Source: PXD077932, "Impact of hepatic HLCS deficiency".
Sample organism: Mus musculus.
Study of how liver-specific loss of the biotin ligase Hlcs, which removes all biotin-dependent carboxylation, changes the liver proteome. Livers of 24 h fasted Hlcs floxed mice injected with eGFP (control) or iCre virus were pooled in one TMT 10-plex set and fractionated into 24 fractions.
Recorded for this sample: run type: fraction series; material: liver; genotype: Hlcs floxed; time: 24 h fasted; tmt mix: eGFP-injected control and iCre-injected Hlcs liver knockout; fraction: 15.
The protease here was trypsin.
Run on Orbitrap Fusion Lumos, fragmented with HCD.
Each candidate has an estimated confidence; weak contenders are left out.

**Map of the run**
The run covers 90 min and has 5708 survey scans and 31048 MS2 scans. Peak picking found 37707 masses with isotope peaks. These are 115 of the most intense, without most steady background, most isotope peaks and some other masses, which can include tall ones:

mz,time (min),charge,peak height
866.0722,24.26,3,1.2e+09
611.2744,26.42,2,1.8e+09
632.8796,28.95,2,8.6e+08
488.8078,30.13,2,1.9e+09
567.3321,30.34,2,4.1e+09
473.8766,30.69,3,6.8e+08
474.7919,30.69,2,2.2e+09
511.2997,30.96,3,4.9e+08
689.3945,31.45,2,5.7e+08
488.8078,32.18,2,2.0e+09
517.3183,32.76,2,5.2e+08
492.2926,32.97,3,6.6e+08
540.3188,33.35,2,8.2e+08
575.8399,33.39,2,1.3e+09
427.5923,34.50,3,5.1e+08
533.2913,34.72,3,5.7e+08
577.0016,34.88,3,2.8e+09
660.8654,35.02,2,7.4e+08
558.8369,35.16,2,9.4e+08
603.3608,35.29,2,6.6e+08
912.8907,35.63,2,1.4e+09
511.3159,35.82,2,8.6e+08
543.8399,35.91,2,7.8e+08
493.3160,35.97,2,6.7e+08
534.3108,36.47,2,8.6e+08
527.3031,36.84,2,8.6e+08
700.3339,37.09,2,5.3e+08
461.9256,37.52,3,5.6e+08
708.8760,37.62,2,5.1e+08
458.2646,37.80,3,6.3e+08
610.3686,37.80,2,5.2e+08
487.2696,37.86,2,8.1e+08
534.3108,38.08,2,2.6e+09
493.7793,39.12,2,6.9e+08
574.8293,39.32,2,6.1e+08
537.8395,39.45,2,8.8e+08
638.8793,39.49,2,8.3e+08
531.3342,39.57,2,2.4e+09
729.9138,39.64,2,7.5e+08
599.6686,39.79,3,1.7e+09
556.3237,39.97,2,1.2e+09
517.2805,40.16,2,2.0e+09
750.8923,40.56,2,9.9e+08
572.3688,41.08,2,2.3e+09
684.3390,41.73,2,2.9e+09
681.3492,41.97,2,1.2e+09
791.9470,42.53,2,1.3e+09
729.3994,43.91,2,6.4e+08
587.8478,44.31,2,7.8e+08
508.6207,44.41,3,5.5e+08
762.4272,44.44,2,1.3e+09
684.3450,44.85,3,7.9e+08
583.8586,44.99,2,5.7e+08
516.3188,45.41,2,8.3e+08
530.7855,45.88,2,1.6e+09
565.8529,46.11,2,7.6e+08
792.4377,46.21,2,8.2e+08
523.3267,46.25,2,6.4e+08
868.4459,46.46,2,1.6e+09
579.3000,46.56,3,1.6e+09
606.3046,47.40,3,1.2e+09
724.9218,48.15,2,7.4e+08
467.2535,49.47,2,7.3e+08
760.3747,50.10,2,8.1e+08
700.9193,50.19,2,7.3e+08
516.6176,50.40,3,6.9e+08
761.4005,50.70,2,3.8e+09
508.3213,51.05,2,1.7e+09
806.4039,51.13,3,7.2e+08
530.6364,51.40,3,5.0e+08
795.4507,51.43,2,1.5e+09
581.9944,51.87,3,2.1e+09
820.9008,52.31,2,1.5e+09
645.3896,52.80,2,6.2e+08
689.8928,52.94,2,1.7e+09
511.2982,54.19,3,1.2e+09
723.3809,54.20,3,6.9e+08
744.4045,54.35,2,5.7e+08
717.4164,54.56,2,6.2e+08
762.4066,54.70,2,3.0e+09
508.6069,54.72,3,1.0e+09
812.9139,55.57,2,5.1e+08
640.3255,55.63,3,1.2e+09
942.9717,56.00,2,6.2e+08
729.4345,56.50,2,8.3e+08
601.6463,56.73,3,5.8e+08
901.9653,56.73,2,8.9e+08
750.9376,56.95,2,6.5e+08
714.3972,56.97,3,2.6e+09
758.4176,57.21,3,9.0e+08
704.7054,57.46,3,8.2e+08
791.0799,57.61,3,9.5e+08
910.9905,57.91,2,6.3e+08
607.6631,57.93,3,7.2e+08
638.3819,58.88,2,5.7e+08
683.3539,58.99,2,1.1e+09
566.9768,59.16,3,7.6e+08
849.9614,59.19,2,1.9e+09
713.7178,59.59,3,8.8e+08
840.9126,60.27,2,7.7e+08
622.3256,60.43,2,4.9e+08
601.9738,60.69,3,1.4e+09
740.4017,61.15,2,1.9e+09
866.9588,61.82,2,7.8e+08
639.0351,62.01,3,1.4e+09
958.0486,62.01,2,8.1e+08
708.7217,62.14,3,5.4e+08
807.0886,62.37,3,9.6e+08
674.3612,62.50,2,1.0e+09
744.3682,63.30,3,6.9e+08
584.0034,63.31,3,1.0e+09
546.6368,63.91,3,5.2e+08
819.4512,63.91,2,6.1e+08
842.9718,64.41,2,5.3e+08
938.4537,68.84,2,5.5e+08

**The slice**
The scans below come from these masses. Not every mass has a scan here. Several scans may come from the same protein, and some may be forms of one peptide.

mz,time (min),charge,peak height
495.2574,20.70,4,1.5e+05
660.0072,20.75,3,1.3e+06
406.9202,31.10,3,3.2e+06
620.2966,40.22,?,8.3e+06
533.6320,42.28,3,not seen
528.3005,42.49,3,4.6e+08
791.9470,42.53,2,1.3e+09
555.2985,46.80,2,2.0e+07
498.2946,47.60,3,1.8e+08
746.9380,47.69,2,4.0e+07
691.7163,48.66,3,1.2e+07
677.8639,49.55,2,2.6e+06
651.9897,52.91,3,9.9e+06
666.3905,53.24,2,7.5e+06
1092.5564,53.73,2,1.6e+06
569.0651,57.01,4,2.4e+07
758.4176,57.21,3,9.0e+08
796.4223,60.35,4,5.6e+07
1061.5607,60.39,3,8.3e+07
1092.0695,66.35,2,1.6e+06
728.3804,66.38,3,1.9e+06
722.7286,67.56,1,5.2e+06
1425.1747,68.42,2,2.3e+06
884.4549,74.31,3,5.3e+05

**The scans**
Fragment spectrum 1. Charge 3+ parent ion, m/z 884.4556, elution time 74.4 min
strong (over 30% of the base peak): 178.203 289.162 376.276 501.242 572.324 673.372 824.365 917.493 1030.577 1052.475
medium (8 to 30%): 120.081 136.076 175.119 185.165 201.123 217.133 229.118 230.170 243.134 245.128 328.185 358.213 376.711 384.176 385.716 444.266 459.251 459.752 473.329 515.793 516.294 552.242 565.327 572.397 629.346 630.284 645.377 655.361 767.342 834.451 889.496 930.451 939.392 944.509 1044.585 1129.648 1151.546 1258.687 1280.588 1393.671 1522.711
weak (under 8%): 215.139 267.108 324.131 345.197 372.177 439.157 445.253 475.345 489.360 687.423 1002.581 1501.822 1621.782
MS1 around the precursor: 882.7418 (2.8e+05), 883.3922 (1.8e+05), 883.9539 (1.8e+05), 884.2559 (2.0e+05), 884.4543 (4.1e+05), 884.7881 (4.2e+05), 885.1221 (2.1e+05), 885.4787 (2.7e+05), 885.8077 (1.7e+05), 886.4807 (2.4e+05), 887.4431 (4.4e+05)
Fragment matches: 120.08 [immonium F], 175.12 [y1+], 201.12 [VE-CO internal], 215.14 [EL-CO internal], 217.13 [PF-CO internal], 229.12 [VE internal], 230.17 [whole tag], 243.13 [EL internal], 245.13 [PF internal], 267.11 [HE internal], 289.16 [y3+], 324.13 [GHE internal], 328.19 [VLD internal], 345.20 [b1+], 358.21 [PFL internal], 372.18 [ELE internal], 384.18 [y7++], 439.16 [DGHE internal], 444.27 [b2+], 501.24 [y5+], 572.32 [b3+], 630.28 [y6+], 645.38 [a4+], 655.36 [b4-H2O+], 673.37 [b4+], 767.34 [y7+], 824.37 [y8+], 889.50 [a6+], 917.49 [b6+], 939.39 [y9+], 1002.58 [a7+], 1030.58 [b7+], 1052.48 [y10+], 1129.65 [b8+], 1151.55 [y11+], 1258.69 [b9+], 1280.59 [y12+], 1393.67 [y13+], 1522.71 [y14+], 1621.78 [y15+]
Ranked matches:
#1 [TMT6plex]-DVQTPFLVELEVLDGHEPDGGR, probability 99%
Protein: Peroxisomal succinyl-coenzyme A thioesterase (Acot4, Q8BWN8)

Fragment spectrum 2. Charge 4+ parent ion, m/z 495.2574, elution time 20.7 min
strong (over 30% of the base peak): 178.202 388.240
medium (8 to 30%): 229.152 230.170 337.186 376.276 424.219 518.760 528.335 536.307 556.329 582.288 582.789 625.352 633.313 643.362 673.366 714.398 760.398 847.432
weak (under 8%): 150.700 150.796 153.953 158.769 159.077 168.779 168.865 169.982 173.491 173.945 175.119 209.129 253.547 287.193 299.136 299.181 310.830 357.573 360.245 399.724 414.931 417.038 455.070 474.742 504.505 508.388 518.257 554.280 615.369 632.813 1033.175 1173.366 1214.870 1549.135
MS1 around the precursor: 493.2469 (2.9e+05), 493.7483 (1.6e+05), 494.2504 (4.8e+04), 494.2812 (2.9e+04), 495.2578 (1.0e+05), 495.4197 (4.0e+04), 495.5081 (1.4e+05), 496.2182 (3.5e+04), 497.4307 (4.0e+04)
Fragment matches: 159.08 [AS internal], 230.17 [whole tag], 287.19 [b1+], 337.19 [y3++], 360.25 [a2+], 376.28 [y1+], 388.24 [b2+], 424.22 [y5++], 474.74 [y6++], 518.26 [y7++], 528.34 [a4+], 536.31 [y2+], 556.33 [b4+], 582.29 [y9++], 582.79 [y9++ 13C], 615.37 [a5+], 625.35 [b5-H2O+], 632.81 [y10++], 643.36 [b5+], 673.37 [y3+], 714.40 [b6+], 760.40 [y4+], 847.43 [y5+]
Ranked matches:
#1 [TMT6plex]-GTPASATGASTSSHC[Carbamidomethyl]K[TMT6plex], probability 99%
Protein: Treacle protein (Tcof1, O08784)

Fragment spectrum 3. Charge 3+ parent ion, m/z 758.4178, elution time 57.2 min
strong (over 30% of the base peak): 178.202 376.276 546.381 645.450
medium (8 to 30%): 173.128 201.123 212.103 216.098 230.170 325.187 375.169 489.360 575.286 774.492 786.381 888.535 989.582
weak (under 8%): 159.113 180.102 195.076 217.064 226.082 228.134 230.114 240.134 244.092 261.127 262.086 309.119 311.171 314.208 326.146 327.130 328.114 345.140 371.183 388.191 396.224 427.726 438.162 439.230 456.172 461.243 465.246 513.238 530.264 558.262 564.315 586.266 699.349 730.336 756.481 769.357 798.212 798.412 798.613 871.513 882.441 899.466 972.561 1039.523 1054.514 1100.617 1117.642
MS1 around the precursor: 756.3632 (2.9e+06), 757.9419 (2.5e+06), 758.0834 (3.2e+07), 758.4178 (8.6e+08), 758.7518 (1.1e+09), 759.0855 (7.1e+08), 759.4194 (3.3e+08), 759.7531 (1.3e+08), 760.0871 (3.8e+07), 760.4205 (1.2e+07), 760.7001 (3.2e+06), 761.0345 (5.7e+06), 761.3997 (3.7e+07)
Fragment matches: 173.13 [a2+], 201.12 [b2+], 212.10 [NP internal], 216.10 [TN internal], 226.08 [NE-H2O internal], 228.13 [NI internal], 230.11 [QT internal], 230.17 [whole tag], 244.09 [NE internal], 261.13 [LM[Oxidation] internal], 262.09 [M[Oxidation]N internal], 314.21 [b3+], 325.19 [PNI internal], 326.15 [NPN internal], 327.13 [TNE-H2O internal], 345.14 [TNE internal], 375.17 [LM[Oxidation]N internal], 376.28 [y1+], 396.22 [PNIA internal], 439.23 [NPNI internal], 461.24 [b4+], 489.36 [y2+], 546.38 [y3+], 558.26 [b5-NH3+], 575.29 [b5+], 645.45 [y4+], 756.48 [y5-H2O+], 769.36 [b7-NH3+], 774.49 [y5+], 786.38 [b7+], 871.51 [y6-NH3+], 882.44 [b8-NH3+], 888.54 [y6+], 899.47 [b8+], 972.56 [y7-NH3+], 989.58 [y7+], 1039.52 [b10-H2O+], 1100.62 [y8-NH3+], 1117.64 [y8+]
Ranked matches:
#1 TVLM[Oxidation]NPNIASVQTNEVGLK[TMT6plex], probability 99%
Protein: Carbamoyl-phosphate synthase [ammonia], mitochondrial (Cps1, Q8C196)

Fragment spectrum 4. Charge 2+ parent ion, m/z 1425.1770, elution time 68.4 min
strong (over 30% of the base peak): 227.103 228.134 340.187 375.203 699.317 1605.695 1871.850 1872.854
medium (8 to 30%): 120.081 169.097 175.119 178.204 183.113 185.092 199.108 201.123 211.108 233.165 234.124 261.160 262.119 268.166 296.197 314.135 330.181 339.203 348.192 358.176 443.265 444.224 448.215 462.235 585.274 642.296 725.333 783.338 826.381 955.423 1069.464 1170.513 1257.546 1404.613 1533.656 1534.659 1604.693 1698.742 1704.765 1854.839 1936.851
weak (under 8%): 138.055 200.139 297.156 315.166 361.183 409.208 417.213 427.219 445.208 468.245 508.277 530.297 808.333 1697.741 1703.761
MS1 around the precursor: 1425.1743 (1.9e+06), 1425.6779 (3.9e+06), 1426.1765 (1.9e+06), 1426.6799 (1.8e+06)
Fragment matches: 120.08 [immonium F], 175.12 [y1+], 200.14 [a2+], 211.11 [b2-NH3+], 228.13 [b2+], 268.17 [PAV internal], 314.14 [SPE internal], 330.18 [FLS-H2O internal], 339.20 [PAVA internal], 340.19 [PEL internal], 348.19 [FLS internal], 358.18 [b3-NH3+], 361.18 [y3+], 375.20 [b3+], 427.22 [LSPE internal], 448.22 [y4+], 462.24 [NFLS internal], 468.25 [PAVAE internal], 508.28 [PELPA internal], 585.27 [y5+], 642.30 [y6+], 725.33 [y7-CH4SO+], 826.38 [y8-CH4SO+], 955.42 [y9-CH4SO+], 1069.46 [y10-CH4SO+], 1170.51 [y11-CH4SO+], 1257.55 [y12-CH4SO+], 1404.61 [y13-CH4SO+], 1533.66 [y14-CH4SO+], 1534.66 [y14-CH4SO+ 13C], 1604.69 [y15-CH4SO+], 1605.70 [y15-CH4SO+ 13C], 1703.76 [y16-CH4SO+], 1704.77 [y16-CH4SO+ 13C], 1871.85 [y18-CH4SO+], 1872.85 [y18-CH4SO+ 13C]
Ranked matches:
#1 LNFLSPELPAVAEFSTNETM[Oxidation]GHSADR, probability 80%
#2 LNFSLPELPAVAEFSTNETM[Oxidation]GHSADR, probability 5%
Protein: Trifunctional enzyme subunit beta, mitochondrial (Hadhb, Q99JY0), if the peptide is right

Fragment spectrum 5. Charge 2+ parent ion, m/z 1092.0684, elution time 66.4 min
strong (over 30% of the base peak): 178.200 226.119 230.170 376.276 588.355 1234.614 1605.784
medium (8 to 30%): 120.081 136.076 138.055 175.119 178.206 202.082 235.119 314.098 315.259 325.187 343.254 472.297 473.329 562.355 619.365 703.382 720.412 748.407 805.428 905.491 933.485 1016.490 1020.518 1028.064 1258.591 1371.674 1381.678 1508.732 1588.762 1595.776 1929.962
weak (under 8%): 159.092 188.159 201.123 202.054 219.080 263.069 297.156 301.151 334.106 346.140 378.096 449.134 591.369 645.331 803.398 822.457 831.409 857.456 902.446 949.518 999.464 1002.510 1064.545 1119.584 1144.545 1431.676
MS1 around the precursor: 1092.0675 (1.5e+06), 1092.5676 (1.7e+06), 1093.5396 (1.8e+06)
Fragment matches: 120.08 [immonium F], 230.17 [whole tag], 315.26 [a1+], 343.25 [b1+], 376.28 [y1+], 472.30 [b2+], 588.36 [y3+], 591.37 [a3+], 619.37 [b3+], 703.38 [y4+], 720.41 [a4+], 748.41 [b4+], 805.43 [b5+], 905.49 [a6+], 933.49 [b6+], 949.52 [y6+], 1002.51 [b7-H2O+], 1020.52 [b7+], 1064.55 [y7+], 1119.58 [b8+], 1234.61 [b9+], 1381.68 [b10+], 1595.78 [b12+]
Ranked matches:
#1 [TMT6plex]-IEFEGQSVDFVDPN[Deamidated]K[TMT6plex], probability 98%
Protein: Carbamoyl-phosphate synthase [ammonia], mitochondrial (Cps1, Q8C196)

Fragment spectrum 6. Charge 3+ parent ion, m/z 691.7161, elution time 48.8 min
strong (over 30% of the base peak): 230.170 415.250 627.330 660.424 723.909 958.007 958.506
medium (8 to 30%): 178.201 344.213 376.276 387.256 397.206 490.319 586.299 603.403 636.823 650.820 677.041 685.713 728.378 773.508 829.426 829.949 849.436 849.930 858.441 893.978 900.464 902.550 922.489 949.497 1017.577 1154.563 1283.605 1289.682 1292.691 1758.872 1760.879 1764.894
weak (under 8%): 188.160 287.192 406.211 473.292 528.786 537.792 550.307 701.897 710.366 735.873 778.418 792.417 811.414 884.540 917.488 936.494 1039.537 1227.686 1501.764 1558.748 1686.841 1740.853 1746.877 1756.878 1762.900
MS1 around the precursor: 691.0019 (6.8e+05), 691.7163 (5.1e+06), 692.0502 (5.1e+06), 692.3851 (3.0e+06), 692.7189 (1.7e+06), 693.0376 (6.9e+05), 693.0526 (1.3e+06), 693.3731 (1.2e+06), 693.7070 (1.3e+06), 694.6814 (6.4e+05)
Fragment matches: 230.17 [whole tag], 287.19 [b1+], 344.21 [b2+], 376.28 [y1+], 387.26 [y5++], 415.25 [b3+], 473.29 [y2-NH3+], 490.32 [y2+], 528.79 [b9++], 586.30 [b10++], 603.40 [y3+], 627.33 [b5+], 650.82 [b11++], 660.42 [y4+], 685.71 [precursor-H2O+++], 710.37 [b6-H2O+], 723.91 [y11++], 728.38 [b6+], 735.87 [b13++], 773.51 [y5+], 792.42 [b14++], 811.41 [b7-H2O+], 829.43 [b7+], 829.95 [y13++], 849.44 [b15++], 849.93 [b15++ 13C], 884.54 [y6-H2O+], 893.98 [y15++], 900.46 [b8+], 902.55 [y6+], 1017.58 [y7+], 1039.54 [b9-NH3+], 1154.56 [b10-NH3+], 1227.69 [y9-NH3+], 1283.61 [b11-NH3+]
Ranked matches:
#1 [TMT6plex]-GGAPDTTARDELGLNK[TMT6plex], probability 99%
Protein: Carbamoyl-phosphate synthase [ammonia], mitochondrial (Cps1, Q8C196)

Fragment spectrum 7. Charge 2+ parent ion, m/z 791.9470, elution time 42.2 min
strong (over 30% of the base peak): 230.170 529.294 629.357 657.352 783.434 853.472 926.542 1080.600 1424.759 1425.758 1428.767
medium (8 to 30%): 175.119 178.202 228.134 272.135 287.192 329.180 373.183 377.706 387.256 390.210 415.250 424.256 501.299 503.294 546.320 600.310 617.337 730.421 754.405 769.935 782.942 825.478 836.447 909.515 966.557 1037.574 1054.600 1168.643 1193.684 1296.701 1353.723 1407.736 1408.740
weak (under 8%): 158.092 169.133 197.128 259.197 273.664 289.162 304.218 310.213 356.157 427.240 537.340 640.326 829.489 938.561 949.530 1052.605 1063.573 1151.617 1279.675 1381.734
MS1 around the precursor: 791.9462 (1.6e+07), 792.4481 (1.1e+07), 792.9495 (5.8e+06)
Fragment matches: 158.09 [y1-NH3+], 169.13 [PV-CO internal], 175.12 [y1+], 197.13 [PV internal], 228.13 [LN internal], 230.17 [whole tag], 259.20 [a1+], 272.14 [y2-NH3+], 287.19 [b1+], 289.16 [y2+], 310.21 [PVL internal], 329.18 [NIT internal], 373.18 [y3-NH3+], 387.26 [a2+], 390.21 [y3+], 415.25 [b2+], 424.26 [PVLN internal], 501.30 [a3+], 503.29 [y4+], 529.29 [b3+], 537.34 [PVLNI internal], 600.31 [y5-NH3+], 617.34 [y5+], 629.36 [a4+], 640.33 [b4-NH3+], 657.35 [b4+], 730.42 [y6+], 754.41 [b5+], 782.94 [precursor-H2O++], 783.43 [precursor-NH3++], 825.48 [a6+], 829.49 [y7+], 836.45 [b6-NH3+], 853.47 [b6+], 909.52 [y8-NH3+], 926.54 [y8+], 938.56 [a7+], 949.53 [b7-NH3+], 966.56 [b7+], 1037.57 [y9-NH3+], 1052.61 [a8+], 1054.60 [y9+], 1063.57 [b8-NH3+], 1080.60 [b8+], 1151.62 [y10-NH3+], 1168.64 [y10+], 1193.68 [b9+], 1279.68 [y11-NH3+], 1296.70 [y11+]
Ranked matches:
#1 [TMT6plex]-GQNQPVLNITNR, probability 99%
Protein: Carbamoyl-phosphate synthase [ammonia], mitochondrial (Cps1, Q8C196)

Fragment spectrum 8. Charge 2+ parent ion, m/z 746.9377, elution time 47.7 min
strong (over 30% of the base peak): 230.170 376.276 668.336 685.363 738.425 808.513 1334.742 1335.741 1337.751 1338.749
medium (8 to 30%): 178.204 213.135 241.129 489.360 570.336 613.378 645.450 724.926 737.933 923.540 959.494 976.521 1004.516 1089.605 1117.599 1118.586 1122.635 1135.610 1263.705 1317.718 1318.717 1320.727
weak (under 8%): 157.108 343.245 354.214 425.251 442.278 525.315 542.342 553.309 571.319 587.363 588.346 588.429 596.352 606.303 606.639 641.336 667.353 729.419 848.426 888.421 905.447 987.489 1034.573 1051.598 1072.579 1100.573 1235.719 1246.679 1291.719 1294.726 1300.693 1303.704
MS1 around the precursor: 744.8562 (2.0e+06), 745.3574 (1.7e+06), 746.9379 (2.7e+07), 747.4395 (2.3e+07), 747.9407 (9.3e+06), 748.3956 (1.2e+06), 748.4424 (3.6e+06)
Fragment matches: 230.17 [whole tag], 241.13 [b2-NH3+], 343.25 [a3+], 354.21 [b3-NH3+], 376.28 [y1+], 425.25 [b4-NH3+], 442.28 [b4+], 489.36 [y2+], 542.34 [a5+], 553.31 [b5-NH3+], 570.34 [b5+], 588.43 [y3+], 645.45 [y4+], 667.35 [b6-H2O+], 668.34 [b6-NH3+], 685.36 [b6+], 737.93 [precursor-H2O++], 738.43 [precursor-NH3++], 808.51 [y5+], 848.43 [b7+], 888.42 [b8-NH3+], 905.45 [b8+], 923.54 [y6+], 976.52 [a9+], 987.49 [b9-NH3+], 1004.52 [b9+], 1034.57 [y7-NH3+], 1051.60 [y7+], 1089.61 [a10+], 1100.57 [b10-NH3+], 1117.60 [b10+], 1122.64 [y8+], 1235.72 [y9+]
Ranked matches:
#1 RTIAQDYGVLK[TMT6plex], probability 99%
Protein: Peroxiredoxin-1 (Prdx1, P35700)

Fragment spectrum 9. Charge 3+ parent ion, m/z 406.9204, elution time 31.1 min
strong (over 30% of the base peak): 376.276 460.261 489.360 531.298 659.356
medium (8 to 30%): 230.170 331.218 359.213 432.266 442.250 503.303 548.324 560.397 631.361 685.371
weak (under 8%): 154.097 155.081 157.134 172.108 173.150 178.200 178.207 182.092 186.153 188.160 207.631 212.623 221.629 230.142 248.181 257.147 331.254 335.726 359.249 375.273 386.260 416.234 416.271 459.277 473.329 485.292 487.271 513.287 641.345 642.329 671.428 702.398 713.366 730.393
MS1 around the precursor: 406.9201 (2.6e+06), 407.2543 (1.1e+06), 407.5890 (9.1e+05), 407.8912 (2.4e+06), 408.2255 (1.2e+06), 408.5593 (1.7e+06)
Fragment matches: 230.17 [whole tag], 331.22 [a1+], 359.21 [b1+], 359.25 [y1-NH3+], 376.28 [y1+], 432.27 [a2+], 442.25 [b2-H2O+], 460.26 [b2+], 489.36 [y2+], 503.30 [a3+], 513.29 [b3-H2O+], 531.30 [b3+], 560.40 [y3+], 631.36 [a4+], 641.35 [b4-H2O+], 642.33 [b4-NH3+], 659.36 [b4+], 671.43 [y4-NH3+], 702.40 [a5+], 713.37 [b5-NH3+], 730.39 [b5+]
Ranked matches:
#1 [TMT6plex]-ETAQALK[TMT6plex], probability 90%
#2 [TMT6plex]-ETAQAIK[TMT6plex], probability 10%
Protein: Talin-2 (Tln2, Q71LX4) (or a close relative)

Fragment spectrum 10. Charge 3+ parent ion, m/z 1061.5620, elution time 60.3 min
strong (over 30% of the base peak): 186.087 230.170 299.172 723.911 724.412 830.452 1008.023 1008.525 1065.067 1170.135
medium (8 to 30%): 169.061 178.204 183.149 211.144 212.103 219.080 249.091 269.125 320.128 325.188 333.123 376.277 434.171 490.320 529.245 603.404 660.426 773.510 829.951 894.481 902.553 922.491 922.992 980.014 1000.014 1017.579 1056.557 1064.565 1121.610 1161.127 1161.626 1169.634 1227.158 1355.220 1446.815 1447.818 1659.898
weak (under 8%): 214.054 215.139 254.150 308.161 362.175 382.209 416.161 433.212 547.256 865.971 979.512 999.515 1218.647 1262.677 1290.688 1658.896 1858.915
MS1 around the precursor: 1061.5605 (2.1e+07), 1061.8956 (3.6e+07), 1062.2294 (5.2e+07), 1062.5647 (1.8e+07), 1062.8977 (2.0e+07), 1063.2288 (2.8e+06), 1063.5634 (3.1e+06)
Compared with scan 6, the neutral mass is about 1109.54 Da heavier. The peaks in common include scan 6's y2+, y3+, y4+, y5+, y6+, y7+, y11++ and y13++.
Fragment matches: 169.06 [b2-NH3+], 183.15 [PI-CO internal], 186.09 [b2+], 211.14 [PI internal], 212.10 [NP internal], 215.14 [LT internal], 219.08 [M[Oxidation]A internal], 230.17 [whole tag], 249.09 [TM[Oxidation] internal], 299.17 [b3+], 320.13 [TM[Oxidation]A internal], 325.19 [NPI internal], 333.12 [M[Oxidation]AN internal], 362.18 [LTM[Oxidation] internal], 376.28 [y1+], 433.21 [LTM[Oxidation]A internal], 434.17 [TM[Oxidation]AN internal], 490.32 [y2+], 603.40 [y3+], 660.43 [y4+], 723.91 [y11++], 724.41 [y11++ 13C], 773.51 [y5+], 829.95 [y13++], 830.45 [y13++ 13C], 902.55 [y6+], 922.49 [y16++], 922.99 [y16++ 13C], 979.51 [y17++], 980.01 [y17++ 13C], 999.52 [y18-NH3++], 1000.01 [y18-NH3++ 13C], 1008.02 [y18++], 1008.53 [y18++ 13C], 1017.58 [y7+], 1064.57 [y19++], 1065.07 [y19++ 13C], 1161.13 [y21-NH3++], 1161.63 [y21-NH3++ 13C], 1169.63 [y21++], 1446.82 [y11+], 1447.82 [y11+ 13C], 1658.90 [y13+], 1659.90 [y13+ 13C]
Ranked matches:
#1 GQILTM[Oxidation]ANPIIGNGGAPDTTARDELGLNK[TMT6plex], probability 99%
Protein: Carbamoyl-phosphate synthase [ammonia], mitochondrial (Cps1, Q8C196)

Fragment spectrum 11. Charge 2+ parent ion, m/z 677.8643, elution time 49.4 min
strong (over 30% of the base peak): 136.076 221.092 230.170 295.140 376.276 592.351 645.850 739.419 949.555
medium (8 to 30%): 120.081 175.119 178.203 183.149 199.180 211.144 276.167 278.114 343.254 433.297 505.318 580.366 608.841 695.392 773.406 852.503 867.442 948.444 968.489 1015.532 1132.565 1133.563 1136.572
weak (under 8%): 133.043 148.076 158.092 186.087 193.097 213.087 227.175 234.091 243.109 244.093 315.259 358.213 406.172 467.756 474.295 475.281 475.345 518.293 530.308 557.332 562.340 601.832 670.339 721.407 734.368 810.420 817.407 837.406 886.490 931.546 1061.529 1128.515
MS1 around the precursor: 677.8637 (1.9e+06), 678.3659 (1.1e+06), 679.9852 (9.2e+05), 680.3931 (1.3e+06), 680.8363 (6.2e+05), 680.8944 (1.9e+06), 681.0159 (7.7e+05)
Fragment matches: 120.08 [immonium F], 136.08 [immonium Y], 158.09 [GQ-CO internal], 183.15 [PL-CO internal], 186.09 [GQ internal], 193.10 [a2+], 211.14 [PL internal], 221.09 [b2+], 230.17 [whole tag], 243.11 [GGQ internal], 278.11 [b3+], 358.21 [PLF internal], 376.28 [y1+], 406.17 [b4+], 475.28 [y6++], 505.32 [y2+], 530.31 [y7-H2O++], 592.35 [y3+], 721.41 [y4-H2O+], 739.42 [y4+], 852.50 [y5+], 931.55 [y6-H2O+], 949.56 [y6+]
Ranked matches:
#1 YGGQPLFSEK[TMT6plex], probability 99%
Protein: Heterogeneous nuclear ribonucleoprotein U-like protein 2 (Hnrnpul2, Q00PI9)

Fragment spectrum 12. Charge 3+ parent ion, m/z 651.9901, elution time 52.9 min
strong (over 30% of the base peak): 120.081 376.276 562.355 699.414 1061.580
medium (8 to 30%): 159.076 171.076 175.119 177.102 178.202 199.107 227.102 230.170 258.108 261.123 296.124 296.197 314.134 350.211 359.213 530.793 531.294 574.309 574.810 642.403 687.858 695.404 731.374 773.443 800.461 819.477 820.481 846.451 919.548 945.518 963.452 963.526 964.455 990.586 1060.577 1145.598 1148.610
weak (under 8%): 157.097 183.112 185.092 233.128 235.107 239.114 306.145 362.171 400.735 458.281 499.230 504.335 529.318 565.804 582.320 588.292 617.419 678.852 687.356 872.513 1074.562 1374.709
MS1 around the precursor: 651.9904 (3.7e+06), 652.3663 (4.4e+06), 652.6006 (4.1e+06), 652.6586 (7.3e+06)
Fragment matches: 120.08 [immonium F], 157.10 [SP-CO internal], 159.08 [b2+], 185.09 [SP internal], 199.11 [PE-CO internal], 227.10 [PE internal], 230.17 [whole tag], 233.13 [PY-CO internal], 235.11 [FS internal], 239.11 [TH internal], 261.12 [PY internal], 296.12 [SPE-H2O internal], 306.15 [b3+], 314.13 [SPE internal], 350.21 [y3++], 362.17 [PYT internal], 376.28 [y1+], 400.74 [y4++], 499.23 [PYTH internal], 530.79 [y6++], 531.29 [y6++ 13C], 562.36 [y2+], 574.31 [y7++], 687.36 [y9++], 699.41 [y3+], 800.46 [y4+], 945.52 [y5-H2O+], 963.53 [y5+], 1060.58 [y6+], 1061.58 [y6+ 13C]
Ranked matches:
#1 TGFSTSPESPYTHWK[TMT6plex], probability 99%
Protein: Protein arginine N-methyltransferase 1 (Prmt1, Q9JIF0)

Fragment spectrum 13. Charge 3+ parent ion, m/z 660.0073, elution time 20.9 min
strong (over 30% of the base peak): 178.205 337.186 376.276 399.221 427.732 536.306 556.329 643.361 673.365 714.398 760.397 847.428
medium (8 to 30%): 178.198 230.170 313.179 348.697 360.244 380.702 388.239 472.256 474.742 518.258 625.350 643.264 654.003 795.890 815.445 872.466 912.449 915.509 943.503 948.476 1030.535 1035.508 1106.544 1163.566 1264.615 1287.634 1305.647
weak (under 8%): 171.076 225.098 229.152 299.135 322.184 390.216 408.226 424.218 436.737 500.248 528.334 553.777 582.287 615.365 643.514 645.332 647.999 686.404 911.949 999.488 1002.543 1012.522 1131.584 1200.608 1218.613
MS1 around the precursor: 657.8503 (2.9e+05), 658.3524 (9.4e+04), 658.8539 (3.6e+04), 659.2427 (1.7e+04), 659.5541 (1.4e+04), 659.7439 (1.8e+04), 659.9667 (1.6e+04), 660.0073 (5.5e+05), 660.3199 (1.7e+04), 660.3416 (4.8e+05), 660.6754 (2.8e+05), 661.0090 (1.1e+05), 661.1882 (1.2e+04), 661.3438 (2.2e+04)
The same neutral mass as scan 2, at another charge and at about the same time. Shared peaks include scan 2's y3+, y3++, y4+, y5+, y5++, y6++, y7++ and y9++.
Fragment matches: 225.10 [SH internal], 230.17 [whole tag], 337.19 [y3++], 360.24 [a2+], 376.28 [y1+], 380.70 [y4++], 388.24 [b2+], 424.22 [y5++], 474.74 [y6++], 518.26 [y7++], 528.33 [a4+], 536.31 [y2+], 553.78 [y8++], 556.33 [b4+], 582.29 [y9++], 615.37 [a5+], 625.35 [b5-H2O+], 643.36 [b5+], 654.00 [precursor-H2O+++], 673.37 [y3+], 686.40 [a6+], 714.40 [b6+], 760.40 [y4+], 795.89 [y14++], 815.45 [b7+], 847.43 [y5+], 872.47 [b8+], 915.51 [a9+], 943.50 [b9+], 948.48 [y6+], 1002.54 [a10+], 1012.52 [b10-H2O+], 1030.54 [b10+], 1035.51 [y7+], 1106.54 [y8+], 1131.58 [b11+], 1163.57 [y9+], 1200.61 [b12-H2O+], 1218.61 [b12+], 1264.62 [y10+], 1287.63 [b13-H2O+], 1305.65 [b13+]
Ranked matches:
#1 [TMT6plex]-GTPASATGASTSSHC[Carbamidomethyl]K[TMT6plex], probability 99%
Protein: Treacle protein (Tcof1, O08784)

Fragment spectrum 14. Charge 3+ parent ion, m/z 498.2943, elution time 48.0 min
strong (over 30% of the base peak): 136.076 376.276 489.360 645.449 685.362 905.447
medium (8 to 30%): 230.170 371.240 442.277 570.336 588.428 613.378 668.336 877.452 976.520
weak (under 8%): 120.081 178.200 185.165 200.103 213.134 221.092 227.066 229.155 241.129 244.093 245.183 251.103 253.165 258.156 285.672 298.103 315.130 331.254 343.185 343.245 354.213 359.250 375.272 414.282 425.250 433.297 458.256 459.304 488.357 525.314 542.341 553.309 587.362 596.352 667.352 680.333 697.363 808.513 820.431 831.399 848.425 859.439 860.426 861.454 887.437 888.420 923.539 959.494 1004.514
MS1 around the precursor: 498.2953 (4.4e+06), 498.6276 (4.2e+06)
The same neutral mass as scan 8, in a different charge state and at about the same time. Shared peaks include that scan's b8+, b9+, y1+, y2+, y3+, y4+, y5+ and y6+.
Fragment matches: 136.08 [immonium Y], 200.10 [AQ internal], 221.09 [YG internal], 230.17 [whole tag], 241.13 [b2-NH3+], 244.09 [QD internal], 245.18 [y2++], 258.16 [b2+], 285.67 [b5++], 315.13 [AQD internal], 343.19 [b6++], 343.25 [a3+], 354.21 [b3-NH3+], 359.25 [y1-NH3+], 371.24 [b3+], 376.28 [y1+], 414.28 [a4+], 425.25 [b4-NH3+], 442.28 [b4+], 489.36 [y2+], 542.34 [a5+], 553.31 [b5-NH3+], 570.34 [b5+], 588.43 [y3+], 645.45 [y4+], 667.35 [b6-H2O+], 668.34 [b6-NH3+], 685.36 [b6+], 808.51 [y5+], 820.43 [a7+], 831.40 [b7-NH3+], 848.43 [b7+], 877.45 [a8+], 887.44 [b8-H2O+], 888.42 [b8-NH3+], 905.45 [b8+], 923.54 [y6+], 976.52 [a9+], 1004.51 [b9+]
Ranked matches:
#1 RTIAQDYGVLK[TMT6plex], probability 99%
Protein: Peroxiredoxin-1 (Prdx1, P35700)

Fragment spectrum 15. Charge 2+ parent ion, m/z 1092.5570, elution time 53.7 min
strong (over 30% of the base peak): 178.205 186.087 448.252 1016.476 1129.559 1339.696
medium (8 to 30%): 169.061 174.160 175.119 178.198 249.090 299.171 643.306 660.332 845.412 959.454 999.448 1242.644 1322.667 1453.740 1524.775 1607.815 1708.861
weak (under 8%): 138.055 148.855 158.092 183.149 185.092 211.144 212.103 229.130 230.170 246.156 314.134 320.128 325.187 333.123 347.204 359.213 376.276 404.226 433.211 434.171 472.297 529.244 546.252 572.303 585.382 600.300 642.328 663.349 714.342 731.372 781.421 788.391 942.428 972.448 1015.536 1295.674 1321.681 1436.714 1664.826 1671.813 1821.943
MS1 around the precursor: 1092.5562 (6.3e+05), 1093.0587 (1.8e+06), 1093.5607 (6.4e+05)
Against scan 10, this peptide measures about 998.56 Da lighter. Recurring here: that scan's b2+ and b3+. Moved by the same mass: that scan's y11+ to 448.25 (y4+ here).
Fragment matches: 158.09 [a2+], 169.06 [b2-NH3+], 175.12 [y1+], 183.15 [PI-CO internal], 186.09 [b2+], 211.14 [PI internal], 212.10 [NP internal], 229.13 [y2-NH3+], 246.16 [y2+], 249.09 [TM[Oxidation] internal], 299.17 [b3+], 314.13 [PDT internal], 320.13 [TM[Oxidation]A internal], 325.19 [NPI internal], 333.12 [M[Oxidation]AN internal], 347.20 [y3+], 433.21 [LTM[Oxidation]A internal], 434.17 [TM[Oxidation]AN internal], 448.25 [y4+], 546.25 [y5-NH3+], 642.33 [b6-H2O+], 643.31 [b6-NH3+], 660.33 [b6+], 714.34 [b7-NH3+], 731.37 [b7+], 781.42 [b8-CH4SO+], 788.39 [y8+], 845.41 [b8+], 942.43 [y10-NH3+], 959.45 [y10+], 999.45 [y11-NH3+], 1016.48 [y11+], 1129.56 [y12+], 1242.64 [y13+], 1321.68 [b13-H2O+], 1322.67 [b13-NH3+], 1339.70 [b13+], 1436.71 [b15-NH3+], 1453.74 [b15+], 1524.78 [b16+], 1607.82 [y17-CH4SO+], 1671.81 [y17+], 1708.86 [y18-CH4SO+], 1821.94 [y19-CH4SO+]
Ranked matches:
#1 GQILTM[Oxidation]ANPIIGNGGAPDTTAR, probability 99%
Protein: Carbamoyl-phosphate synthase [ammonia], mitochondrial (Cps1, Q8C196)

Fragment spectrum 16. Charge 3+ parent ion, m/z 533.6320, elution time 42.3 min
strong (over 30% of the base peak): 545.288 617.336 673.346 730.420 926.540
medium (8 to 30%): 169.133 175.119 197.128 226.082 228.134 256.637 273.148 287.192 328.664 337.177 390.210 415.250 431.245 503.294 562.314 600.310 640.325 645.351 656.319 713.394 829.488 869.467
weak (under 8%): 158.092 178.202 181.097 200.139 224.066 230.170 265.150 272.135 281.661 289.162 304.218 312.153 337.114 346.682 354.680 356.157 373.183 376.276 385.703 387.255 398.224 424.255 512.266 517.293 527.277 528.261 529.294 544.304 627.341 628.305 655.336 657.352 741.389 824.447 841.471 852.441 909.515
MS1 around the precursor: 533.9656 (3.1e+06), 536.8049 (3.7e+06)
Fragment matches: none
Ranked matches: unknown

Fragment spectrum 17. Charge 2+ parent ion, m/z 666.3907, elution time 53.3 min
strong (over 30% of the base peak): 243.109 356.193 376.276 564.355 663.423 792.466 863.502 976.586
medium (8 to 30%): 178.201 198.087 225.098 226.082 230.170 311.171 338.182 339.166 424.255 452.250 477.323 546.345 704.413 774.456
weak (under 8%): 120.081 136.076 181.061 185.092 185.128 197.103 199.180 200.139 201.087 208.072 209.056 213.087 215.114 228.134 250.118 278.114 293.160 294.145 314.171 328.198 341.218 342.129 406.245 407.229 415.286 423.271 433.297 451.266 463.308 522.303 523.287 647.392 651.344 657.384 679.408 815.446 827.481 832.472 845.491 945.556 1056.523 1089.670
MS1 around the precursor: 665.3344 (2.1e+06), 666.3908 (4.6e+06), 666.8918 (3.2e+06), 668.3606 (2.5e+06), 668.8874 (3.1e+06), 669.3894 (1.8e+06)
Fragment matches: 185.13 [IA internal], 200.14 [NL-CO internal], 201.09 [AE internal], 215.11 [a2+], 225.10 [b2-H2O+], 226.08 [b2-NH3+], 228.13 [NL internal], 230.17 [whole tag], 243.11 [b2+], 314.17 [IAE internal], 328.20 [a3+], 338.18 [b3-H2O+], 339.17 [b3-NH3+], 341.22 [NLI internal], 356.19 [b3+], 376.28 [y1+], 451.27 [b4-H2O+], 452.25 [b4-NH3+], 477.32 [y2+], 522.30 [b5-H2O+], 523.29 [b5-NH3+], 546.35 [y3-H2O+], 564.36 [y3+], 651.34 [b6-H2O+], 657.38 [precursor-H2O++], 663.42 [y4+], 774.46 [y5-H2O+], 792.47 [y5+], 845.49 [y6-H2O+], 863.50 [y6+], 976.59 [y7+], 1089.67 [y8+]
Ranked matches:
#1 QNLIAEVSTK[TMT6plex], probability 99%
Protein: Carbamoyl-phosphate synthase [ammonia], mitochondrial (Cps1, Q8C196)

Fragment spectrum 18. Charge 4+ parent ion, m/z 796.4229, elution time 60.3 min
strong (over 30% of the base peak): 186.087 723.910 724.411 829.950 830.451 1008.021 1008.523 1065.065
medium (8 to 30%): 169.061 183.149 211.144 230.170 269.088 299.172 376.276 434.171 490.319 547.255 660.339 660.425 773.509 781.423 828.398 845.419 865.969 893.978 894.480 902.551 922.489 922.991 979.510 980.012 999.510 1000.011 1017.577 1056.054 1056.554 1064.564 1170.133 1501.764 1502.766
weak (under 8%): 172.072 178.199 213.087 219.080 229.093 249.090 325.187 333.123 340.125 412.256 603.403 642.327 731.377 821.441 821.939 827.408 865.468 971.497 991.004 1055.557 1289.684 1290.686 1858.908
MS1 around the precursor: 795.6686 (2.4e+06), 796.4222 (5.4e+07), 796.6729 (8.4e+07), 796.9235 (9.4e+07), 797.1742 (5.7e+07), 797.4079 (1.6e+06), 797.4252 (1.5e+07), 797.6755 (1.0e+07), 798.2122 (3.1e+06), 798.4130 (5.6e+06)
Same neutral mass as scan 10, in a different charge state and at about the same time. Recurring here: that scan's y6+, y7+, y11++, y13++, y16++, y17++, y18++ and y19++.
Fragment matches: 169.06 [b2-NH3+], 172.07 [GN internal], 183.15 [PI-CO internal], 186.09 [b2+], 211.14 [PI internal], 213.09 [PD internal], 219.08 [M[Oxidation]A internal], 229.09 [GNG internal], 230.17 [whole tag], 249.09 [TM[Oxidation] internal], 299.17 [b3+], 325.19 [NPI internal], 333.12 [M[Oxidation]AN internal], 376.28 [y1+], 412.26 [b4+], 434.17 [TM[Oxidation]AN internal], 490.32 [y2+], 603.40 [y3+], 642.33 [b6-H2O+], 660.34 [b6+], 660.43 [y4+], 723.91 [y11++], 724.41 [y11++ 13C], 731.38 [b7+], 773.51 [y5+], 781.42 [y12++], 821.44 [y13-NH3++], 821.94 [y13-NH3++ 13C], 827.41 [b8-H2O+], 828.40 [b8-NH3+], 829.95 [y13++], 830.45 [y13++ 13C], 845.42 [b8+], 865.47 [y14++], 865.97 [y14++ 13C], 893.98 [y15++], 894.48 [y15++ 13C], 902.55 [y6+], 922.49 [y16++], 922.99 [y16++ 13C], 979.51 [y17++], 980.01 [y17++ 13C], 999.51 [y18-NH3++], 1000.01 [y18-NH3++ 13C], 1008.02 [y18++], 1008.52 [y18++ 13C], 1017.58 [y7+], 1055.56 [b10+], 1056.05 [y19-NH3++], 1056.55 [y19-NH3++ 13C], 1064.56 [y19++], 1065.07 [y19++ 13C]
Ranked matches:
#1 GQILTM[Oxidation]ANPIIGNGGAPDTTARDELGLNK[TMT6plex], probability 99%
Protein: Carbamoyl-phosphate synthase [ammonia], mitochondrial (Cps1, Q8C196)

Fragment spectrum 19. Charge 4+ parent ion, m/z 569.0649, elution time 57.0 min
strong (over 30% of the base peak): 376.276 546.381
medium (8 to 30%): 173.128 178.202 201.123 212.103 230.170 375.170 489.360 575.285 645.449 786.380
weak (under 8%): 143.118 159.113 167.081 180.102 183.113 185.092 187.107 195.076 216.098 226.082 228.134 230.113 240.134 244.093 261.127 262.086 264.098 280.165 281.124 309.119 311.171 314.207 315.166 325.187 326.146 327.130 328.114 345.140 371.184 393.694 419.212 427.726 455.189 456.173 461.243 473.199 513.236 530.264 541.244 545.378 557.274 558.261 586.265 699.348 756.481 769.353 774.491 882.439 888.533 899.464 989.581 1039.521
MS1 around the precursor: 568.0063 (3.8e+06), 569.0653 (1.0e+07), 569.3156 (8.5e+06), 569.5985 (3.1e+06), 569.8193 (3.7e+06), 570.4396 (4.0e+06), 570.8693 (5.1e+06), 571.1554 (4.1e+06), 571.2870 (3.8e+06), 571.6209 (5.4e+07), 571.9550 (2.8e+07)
The same neutral mass as scan 3, in a different charge state and at about the same time. Shared peaks include that scan's b8+, y1+, y2+, y3+, y4+, y5+, y6+ and y7+.
Fragment matches: 159.11 [SV-CO internal], 173.13 [a2+], 183.11 [b2-H2O+], 187.11 [SV internal], 201.12 [b2+], 212.10 [NP internal], 216.10 [TN internal], 226.08 [NE-H2O internal], 228.13 [NI internal], 230.11 [QT internal], 230.17 [whole tag], 244.09 [NE internal], 261.13 [LM[Oxidation] internal], 262.09 [M[Oxidation]N internal], 314.21 [b3+], 315.17 [SVQ internal], 325.19 [PNI internal], 326.15 [NPN internal], 327.13 [TNE-H2O internal], 345.14 [TNE internal], 375.17 [LM[Oxidation]N internal], 376.28 [y1+], 461.24 [b4+], 473.20 [QTNE internal], 489.36 [y2+], 546.38 [y3+], 557.27 [b5-H2O+], 558.26 [b5-NH3+], 575.29 [b5+], 645.45 [y4+], 756.48 [y5-H2O+], 769.35 [b7-NH3+], 774.49 [y5+], 786.38 [b7+], 882.44 [b8-NH3+], 888.53 [y6+], 899.46 [b8+], 989.58 [y7+], 1039.52 [b10-H2O+]
Ranked matches:
#1 TVLM[Oxidation]NPNIASVQTNEVGLK[TMT6plex], probability 99%
Protein: Carbamoyl-phosphate synthase [ammonia], mitochondrial (Cps1, Q8C196)

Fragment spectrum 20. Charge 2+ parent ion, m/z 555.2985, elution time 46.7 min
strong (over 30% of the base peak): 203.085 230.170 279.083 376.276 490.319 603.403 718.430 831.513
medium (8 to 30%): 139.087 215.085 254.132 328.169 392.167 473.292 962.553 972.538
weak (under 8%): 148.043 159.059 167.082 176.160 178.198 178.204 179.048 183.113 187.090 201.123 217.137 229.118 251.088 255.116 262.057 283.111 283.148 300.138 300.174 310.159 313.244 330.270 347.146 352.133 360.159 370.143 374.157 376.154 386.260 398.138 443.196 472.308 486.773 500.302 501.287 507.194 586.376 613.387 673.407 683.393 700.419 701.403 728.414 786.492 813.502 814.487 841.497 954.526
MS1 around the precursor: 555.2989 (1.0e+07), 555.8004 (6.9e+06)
Fragment matches: 201.12 [LD-CO internal], 215.09 [b2-CH4SO+], 229.12 [LD internal], 230.17 [whole tag], 251.09 [a2+], 279.08 [b2+], 328.17 [b3-CH4SO+], 360.16 [MLD internal], 374.16 [b3-H2O+], 376.28 [y1+], 392.17 [b3+], 443.20 [b4-CH4SO+], 472.31 [y2-H2O+], 473.29 [y2-NH3+], 490.32 [y2+], 507.19 [b4+], 586.38 [y3-NH3+], 603.40 [y3+], 700.42 [y4-H2O+], 701.40 [y4-NH3+], 718.43 [y4+], 813.50 [y5-H2O+], 814.49 [y5-NH3+], 831.51 [y5+], 962.55 [y6+]
Ranked matches:
#1 M[Oxidation]MLDLNK[TMT6plex], probability 98%
Protein: Trifunctional enzyme subunit beta, mitochondrial (Hadhb, Q99JY0)

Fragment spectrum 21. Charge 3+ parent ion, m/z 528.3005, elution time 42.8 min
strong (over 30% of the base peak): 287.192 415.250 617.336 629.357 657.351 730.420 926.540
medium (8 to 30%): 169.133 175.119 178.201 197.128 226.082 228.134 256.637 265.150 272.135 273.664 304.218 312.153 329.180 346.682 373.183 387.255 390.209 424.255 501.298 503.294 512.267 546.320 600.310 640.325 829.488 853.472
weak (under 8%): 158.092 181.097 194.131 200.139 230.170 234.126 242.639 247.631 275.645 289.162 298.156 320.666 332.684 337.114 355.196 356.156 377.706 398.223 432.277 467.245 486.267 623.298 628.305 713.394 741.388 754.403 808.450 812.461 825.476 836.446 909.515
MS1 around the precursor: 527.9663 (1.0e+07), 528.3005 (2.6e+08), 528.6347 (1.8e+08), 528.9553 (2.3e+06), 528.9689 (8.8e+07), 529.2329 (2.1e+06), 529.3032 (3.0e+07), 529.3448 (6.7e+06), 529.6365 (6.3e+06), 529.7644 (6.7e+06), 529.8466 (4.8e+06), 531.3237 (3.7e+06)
Same neutral mass as scan 7, at another charge. The peaks in common include scan 7's y1+, y2+, y3+, y4+, y5+, y6+, y7+ and y8+.
Fragment matches: 158.09 [y1-NH3+], 169.13 [PV-CO internal], 175.12 [y1+], 197.13 [PV internal], 200.14 [LN-CO internal], 228.13 [LN internal], 230.17 [whole tag], 272.14 [y2-NH3+], 287.19 [b1+], 289.16 [y2+], 329.18 [NIT internal], 373.18 [y3-NH3+], 387.26 [a2+], 390.21 [y3+], 398.22 [b2-NH3+], 415.25 [b2+], 424.26 [PVLN internal], 486.27 [y4-NH3+], 501.30 [a3+], 503.29 [y4+], 512.27 [b3-NH3+], 600.31 [y5-NH3+], 617.34 [y5+], 629.36 [a4+], 640.33 [b4-NH3+], 657.35 [b4+], 713.39 [y6-NH3+], 730.42 [y6+], 754.40 [b5+], 812.46 [y7-NH3+], 825.48 [a6+], 829.49 [y7+], 836.45 [b6-NH3+], 853.47 [b6+], 909.52 [y8-NH3+], 926.54 [y8+]
Ranked matches:
#1 [TMT6plex]-GQNQPVLNITNR, probability 99%
Protein: Carbamoyl-phosphate synthase [ammonia], mitochondrial (Cps1, Q8C196)

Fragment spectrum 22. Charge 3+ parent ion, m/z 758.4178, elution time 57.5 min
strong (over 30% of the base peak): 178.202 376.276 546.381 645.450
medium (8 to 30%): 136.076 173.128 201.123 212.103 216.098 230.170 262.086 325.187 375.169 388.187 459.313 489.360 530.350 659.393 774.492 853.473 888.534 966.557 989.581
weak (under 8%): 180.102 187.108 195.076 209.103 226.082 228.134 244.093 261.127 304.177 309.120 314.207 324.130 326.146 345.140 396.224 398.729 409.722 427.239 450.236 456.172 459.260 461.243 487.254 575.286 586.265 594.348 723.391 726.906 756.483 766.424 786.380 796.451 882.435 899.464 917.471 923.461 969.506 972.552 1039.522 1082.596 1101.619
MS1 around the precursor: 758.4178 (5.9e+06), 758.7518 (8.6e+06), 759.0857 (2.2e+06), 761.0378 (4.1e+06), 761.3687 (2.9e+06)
Same precursor as scan 3 and at about the same time. The peaks in common include that scan's b8+, y1+, y2+, y3+, y4+, y5+, y6+ and y7+.
Fragment matches: 173.13 [a2+], 187.11 [SV internal], 201.12 [b2+], 212.10 [NP internal], 216.10 [TN internal], 226.08 [NE-H2O internal], 228.13 [NI internal], 230.17 [whole tag], 244.09 [NE internal], 261.13 [LM[Oxidation] internal], 262.09 [M[Oxidation]N internal], 314.21 [b3+], 325.19 [PNI internal], 326.15 [NPN internal], 345.14 [TNE internal], 375.17 [LM[Oxidation]N internal], 376.28 [y1+], 396.22 [PNIA internal], 461.24 [b4+], 489.36 [y2+], 546.38 [y3+], 575.29 [b5+], 645.45 [y4+], 756.48 [y5-H2O+], 774.49 [y5+], 786.38 [b7+], 882.44 [b8-NH3+], 888.53 [y6+], 899.46 [b8+], 972.55 [y7-NH3+], 989.58 [y7+], 1039.52 [b10-H2O+]
Ranked matches:
#1 TVLM[Oxidation]NPNIASVQTNEVGLK[TMT6plex], probability 99%
Protein: Carbamoyl-phosphate synthase [ammonia], mitochondrial (Cps1, Q8C196)

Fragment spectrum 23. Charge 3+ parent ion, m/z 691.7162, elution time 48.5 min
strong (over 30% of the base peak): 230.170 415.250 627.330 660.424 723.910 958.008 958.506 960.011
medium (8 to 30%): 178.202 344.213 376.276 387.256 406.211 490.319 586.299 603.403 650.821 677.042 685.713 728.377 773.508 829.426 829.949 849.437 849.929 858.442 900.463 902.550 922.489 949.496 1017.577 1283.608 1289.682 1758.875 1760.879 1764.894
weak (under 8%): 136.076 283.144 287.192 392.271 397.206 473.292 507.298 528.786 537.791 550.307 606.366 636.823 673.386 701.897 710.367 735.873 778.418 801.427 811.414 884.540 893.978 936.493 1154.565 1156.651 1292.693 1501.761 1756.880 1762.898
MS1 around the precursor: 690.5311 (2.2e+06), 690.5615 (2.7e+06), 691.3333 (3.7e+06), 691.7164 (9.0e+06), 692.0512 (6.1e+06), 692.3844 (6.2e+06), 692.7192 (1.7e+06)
Same precursor as scan 6 and at about the same time. The peaks in common include that scan's y4+, y5+, y5++, y6+, y7+, y11++, y13++ and y15++.
Fragment matches: 230.17 [whole tag], 287.19 [b1+], 344.21 [b2+], 376.28 [y1+], 387.26 [y5++], 415.25 [b3+], 473.29 [y2-NH3+], 490.32 [y2+], 528.79 [b9++], 586.30 [b10++], 603.40 [y3+], 627.33 [b5+], 650.82 [b11++], 660.42 [y4+], 673.39 [y10++], 685.71 [precursor-H2O+++], 710.37 [b6-H2O+], 723.91 [y11++], 728.38 [b6+], 735.87 [b13++], 773.51 [y5+], 801.43 [a7+], 811.41 [b7-H2O+], 829.43 [b7+], 829.95 [y13++], 849.44 [b15++], 884.54 [y6-H2O+], 893.98 [y15++], 900.46 [b8+], 902.55 [y6+], 1017.58 [y7+], 1154.57 [b10-NH3+], 1156.65 [y8-NH3+], 1283.61 [b11-NH3+]
Ranked matches:
#1 [TMT6plex]-GGAPDTTARDELGLNK[TMT6plex], probability 99%
Protein: Carbamoyl-phosphate synthase [ammonia], mitochondrial (Cps1, Q8C196)

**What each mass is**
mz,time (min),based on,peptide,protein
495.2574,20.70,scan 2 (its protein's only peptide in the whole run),[TMT6plex]-GTPASATGASTSSHC[Carbamidomethyl]K[TMT6plex],Tcof1 (rests on one peptide)
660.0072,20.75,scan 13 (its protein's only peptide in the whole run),[TMT6plex]-GTPASATGASTSSHC[Carbamidomethyl]K[TMT6plex],Tcof1 (rests on one peptide)
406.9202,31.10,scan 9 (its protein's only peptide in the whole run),[TMT6plex]-ETAQALK[TMT6plex],Tln2 (or a close relative) (rests on one peptide)
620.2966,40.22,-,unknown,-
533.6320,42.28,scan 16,unknown,-
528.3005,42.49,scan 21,[TMT6plex]-GQNQPVLNITNR,Cps1
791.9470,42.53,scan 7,[TMT6plex]-GQNQPVLNITNR,Cps1
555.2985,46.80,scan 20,M[Oxidation]MLDLNK[TMT6plex],Hadhb
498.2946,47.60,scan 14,RTIAQDYGVLK[TMT6plex],Prdx1
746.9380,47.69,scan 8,RTIAQDYGVLK[TMT6plex],Prdx1
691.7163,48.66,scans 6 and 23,[TMT6plex]-GGAPDTTARDELGLNK[TMT6plex],Cps1
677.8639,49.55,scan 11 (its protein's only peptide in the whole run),YGGQPLFSEK[TMT6plex],Hnrnpul2 (rests on one peptide)
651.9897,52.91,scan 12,TGFSTSPESPYTHWK[TMT6plex],Prmt1
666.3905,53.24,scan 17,QNLIAEVSTK[TMT6plex],Cps1
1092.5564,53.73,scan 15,GQILTM[Oxidation]ANPIIGNGGAPDTTAR,Cps1
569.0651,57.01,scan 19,TVLM[Oxidation]NPNIASVQTNEVGLK[TMT6plex],Cps1
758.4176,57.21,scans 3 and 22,TVLM[Oxidation]NPNIASVQTNEVGLK[TMT6plex],Cps1
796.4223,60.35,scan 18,GQILTM[Oxidation]ANPIIGNGGAPDTTARDELGLNK[TMT6plex],Cps1
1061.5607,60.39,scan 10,GQILTM[Oxidation]ANPIIGNGGAPDTTARDELGLNK[TMT6plex],Cps1
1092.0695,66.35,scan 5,[TMT6plex]-IEFEGQSVDFVDPN[Deamidated]K[TMT6plex],Cps1
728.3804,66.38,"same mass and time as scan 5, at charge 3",[TMT6plex]-IEFEGQSVDFVDPN[Deamidated]K[TMT6plex],Cps1
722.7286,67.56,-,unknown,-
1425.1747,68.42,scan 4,LNFLSPELPAVAEFSTNETM[Oxidation]GHSADR (uncertain),"Hadhb, if the peptide is right"
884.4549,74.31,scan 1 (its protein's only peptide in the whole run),[TMT6plex]-DVQTPFLVELEVLDGHEPDGGR,Acot4 (rests on one peptide)

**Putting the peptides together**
- Scans 3, 5, 6, 7, 10, 15, 17, 18, 19, 21, 22 and 23: 7 peptides of Carbamoyl-phosphate synthase [ammonia], mitochondrial (Cps1, Q8C196). These scans cover residues 91-119, 183-207, 317-328 and 459-477 of its 1500 residues.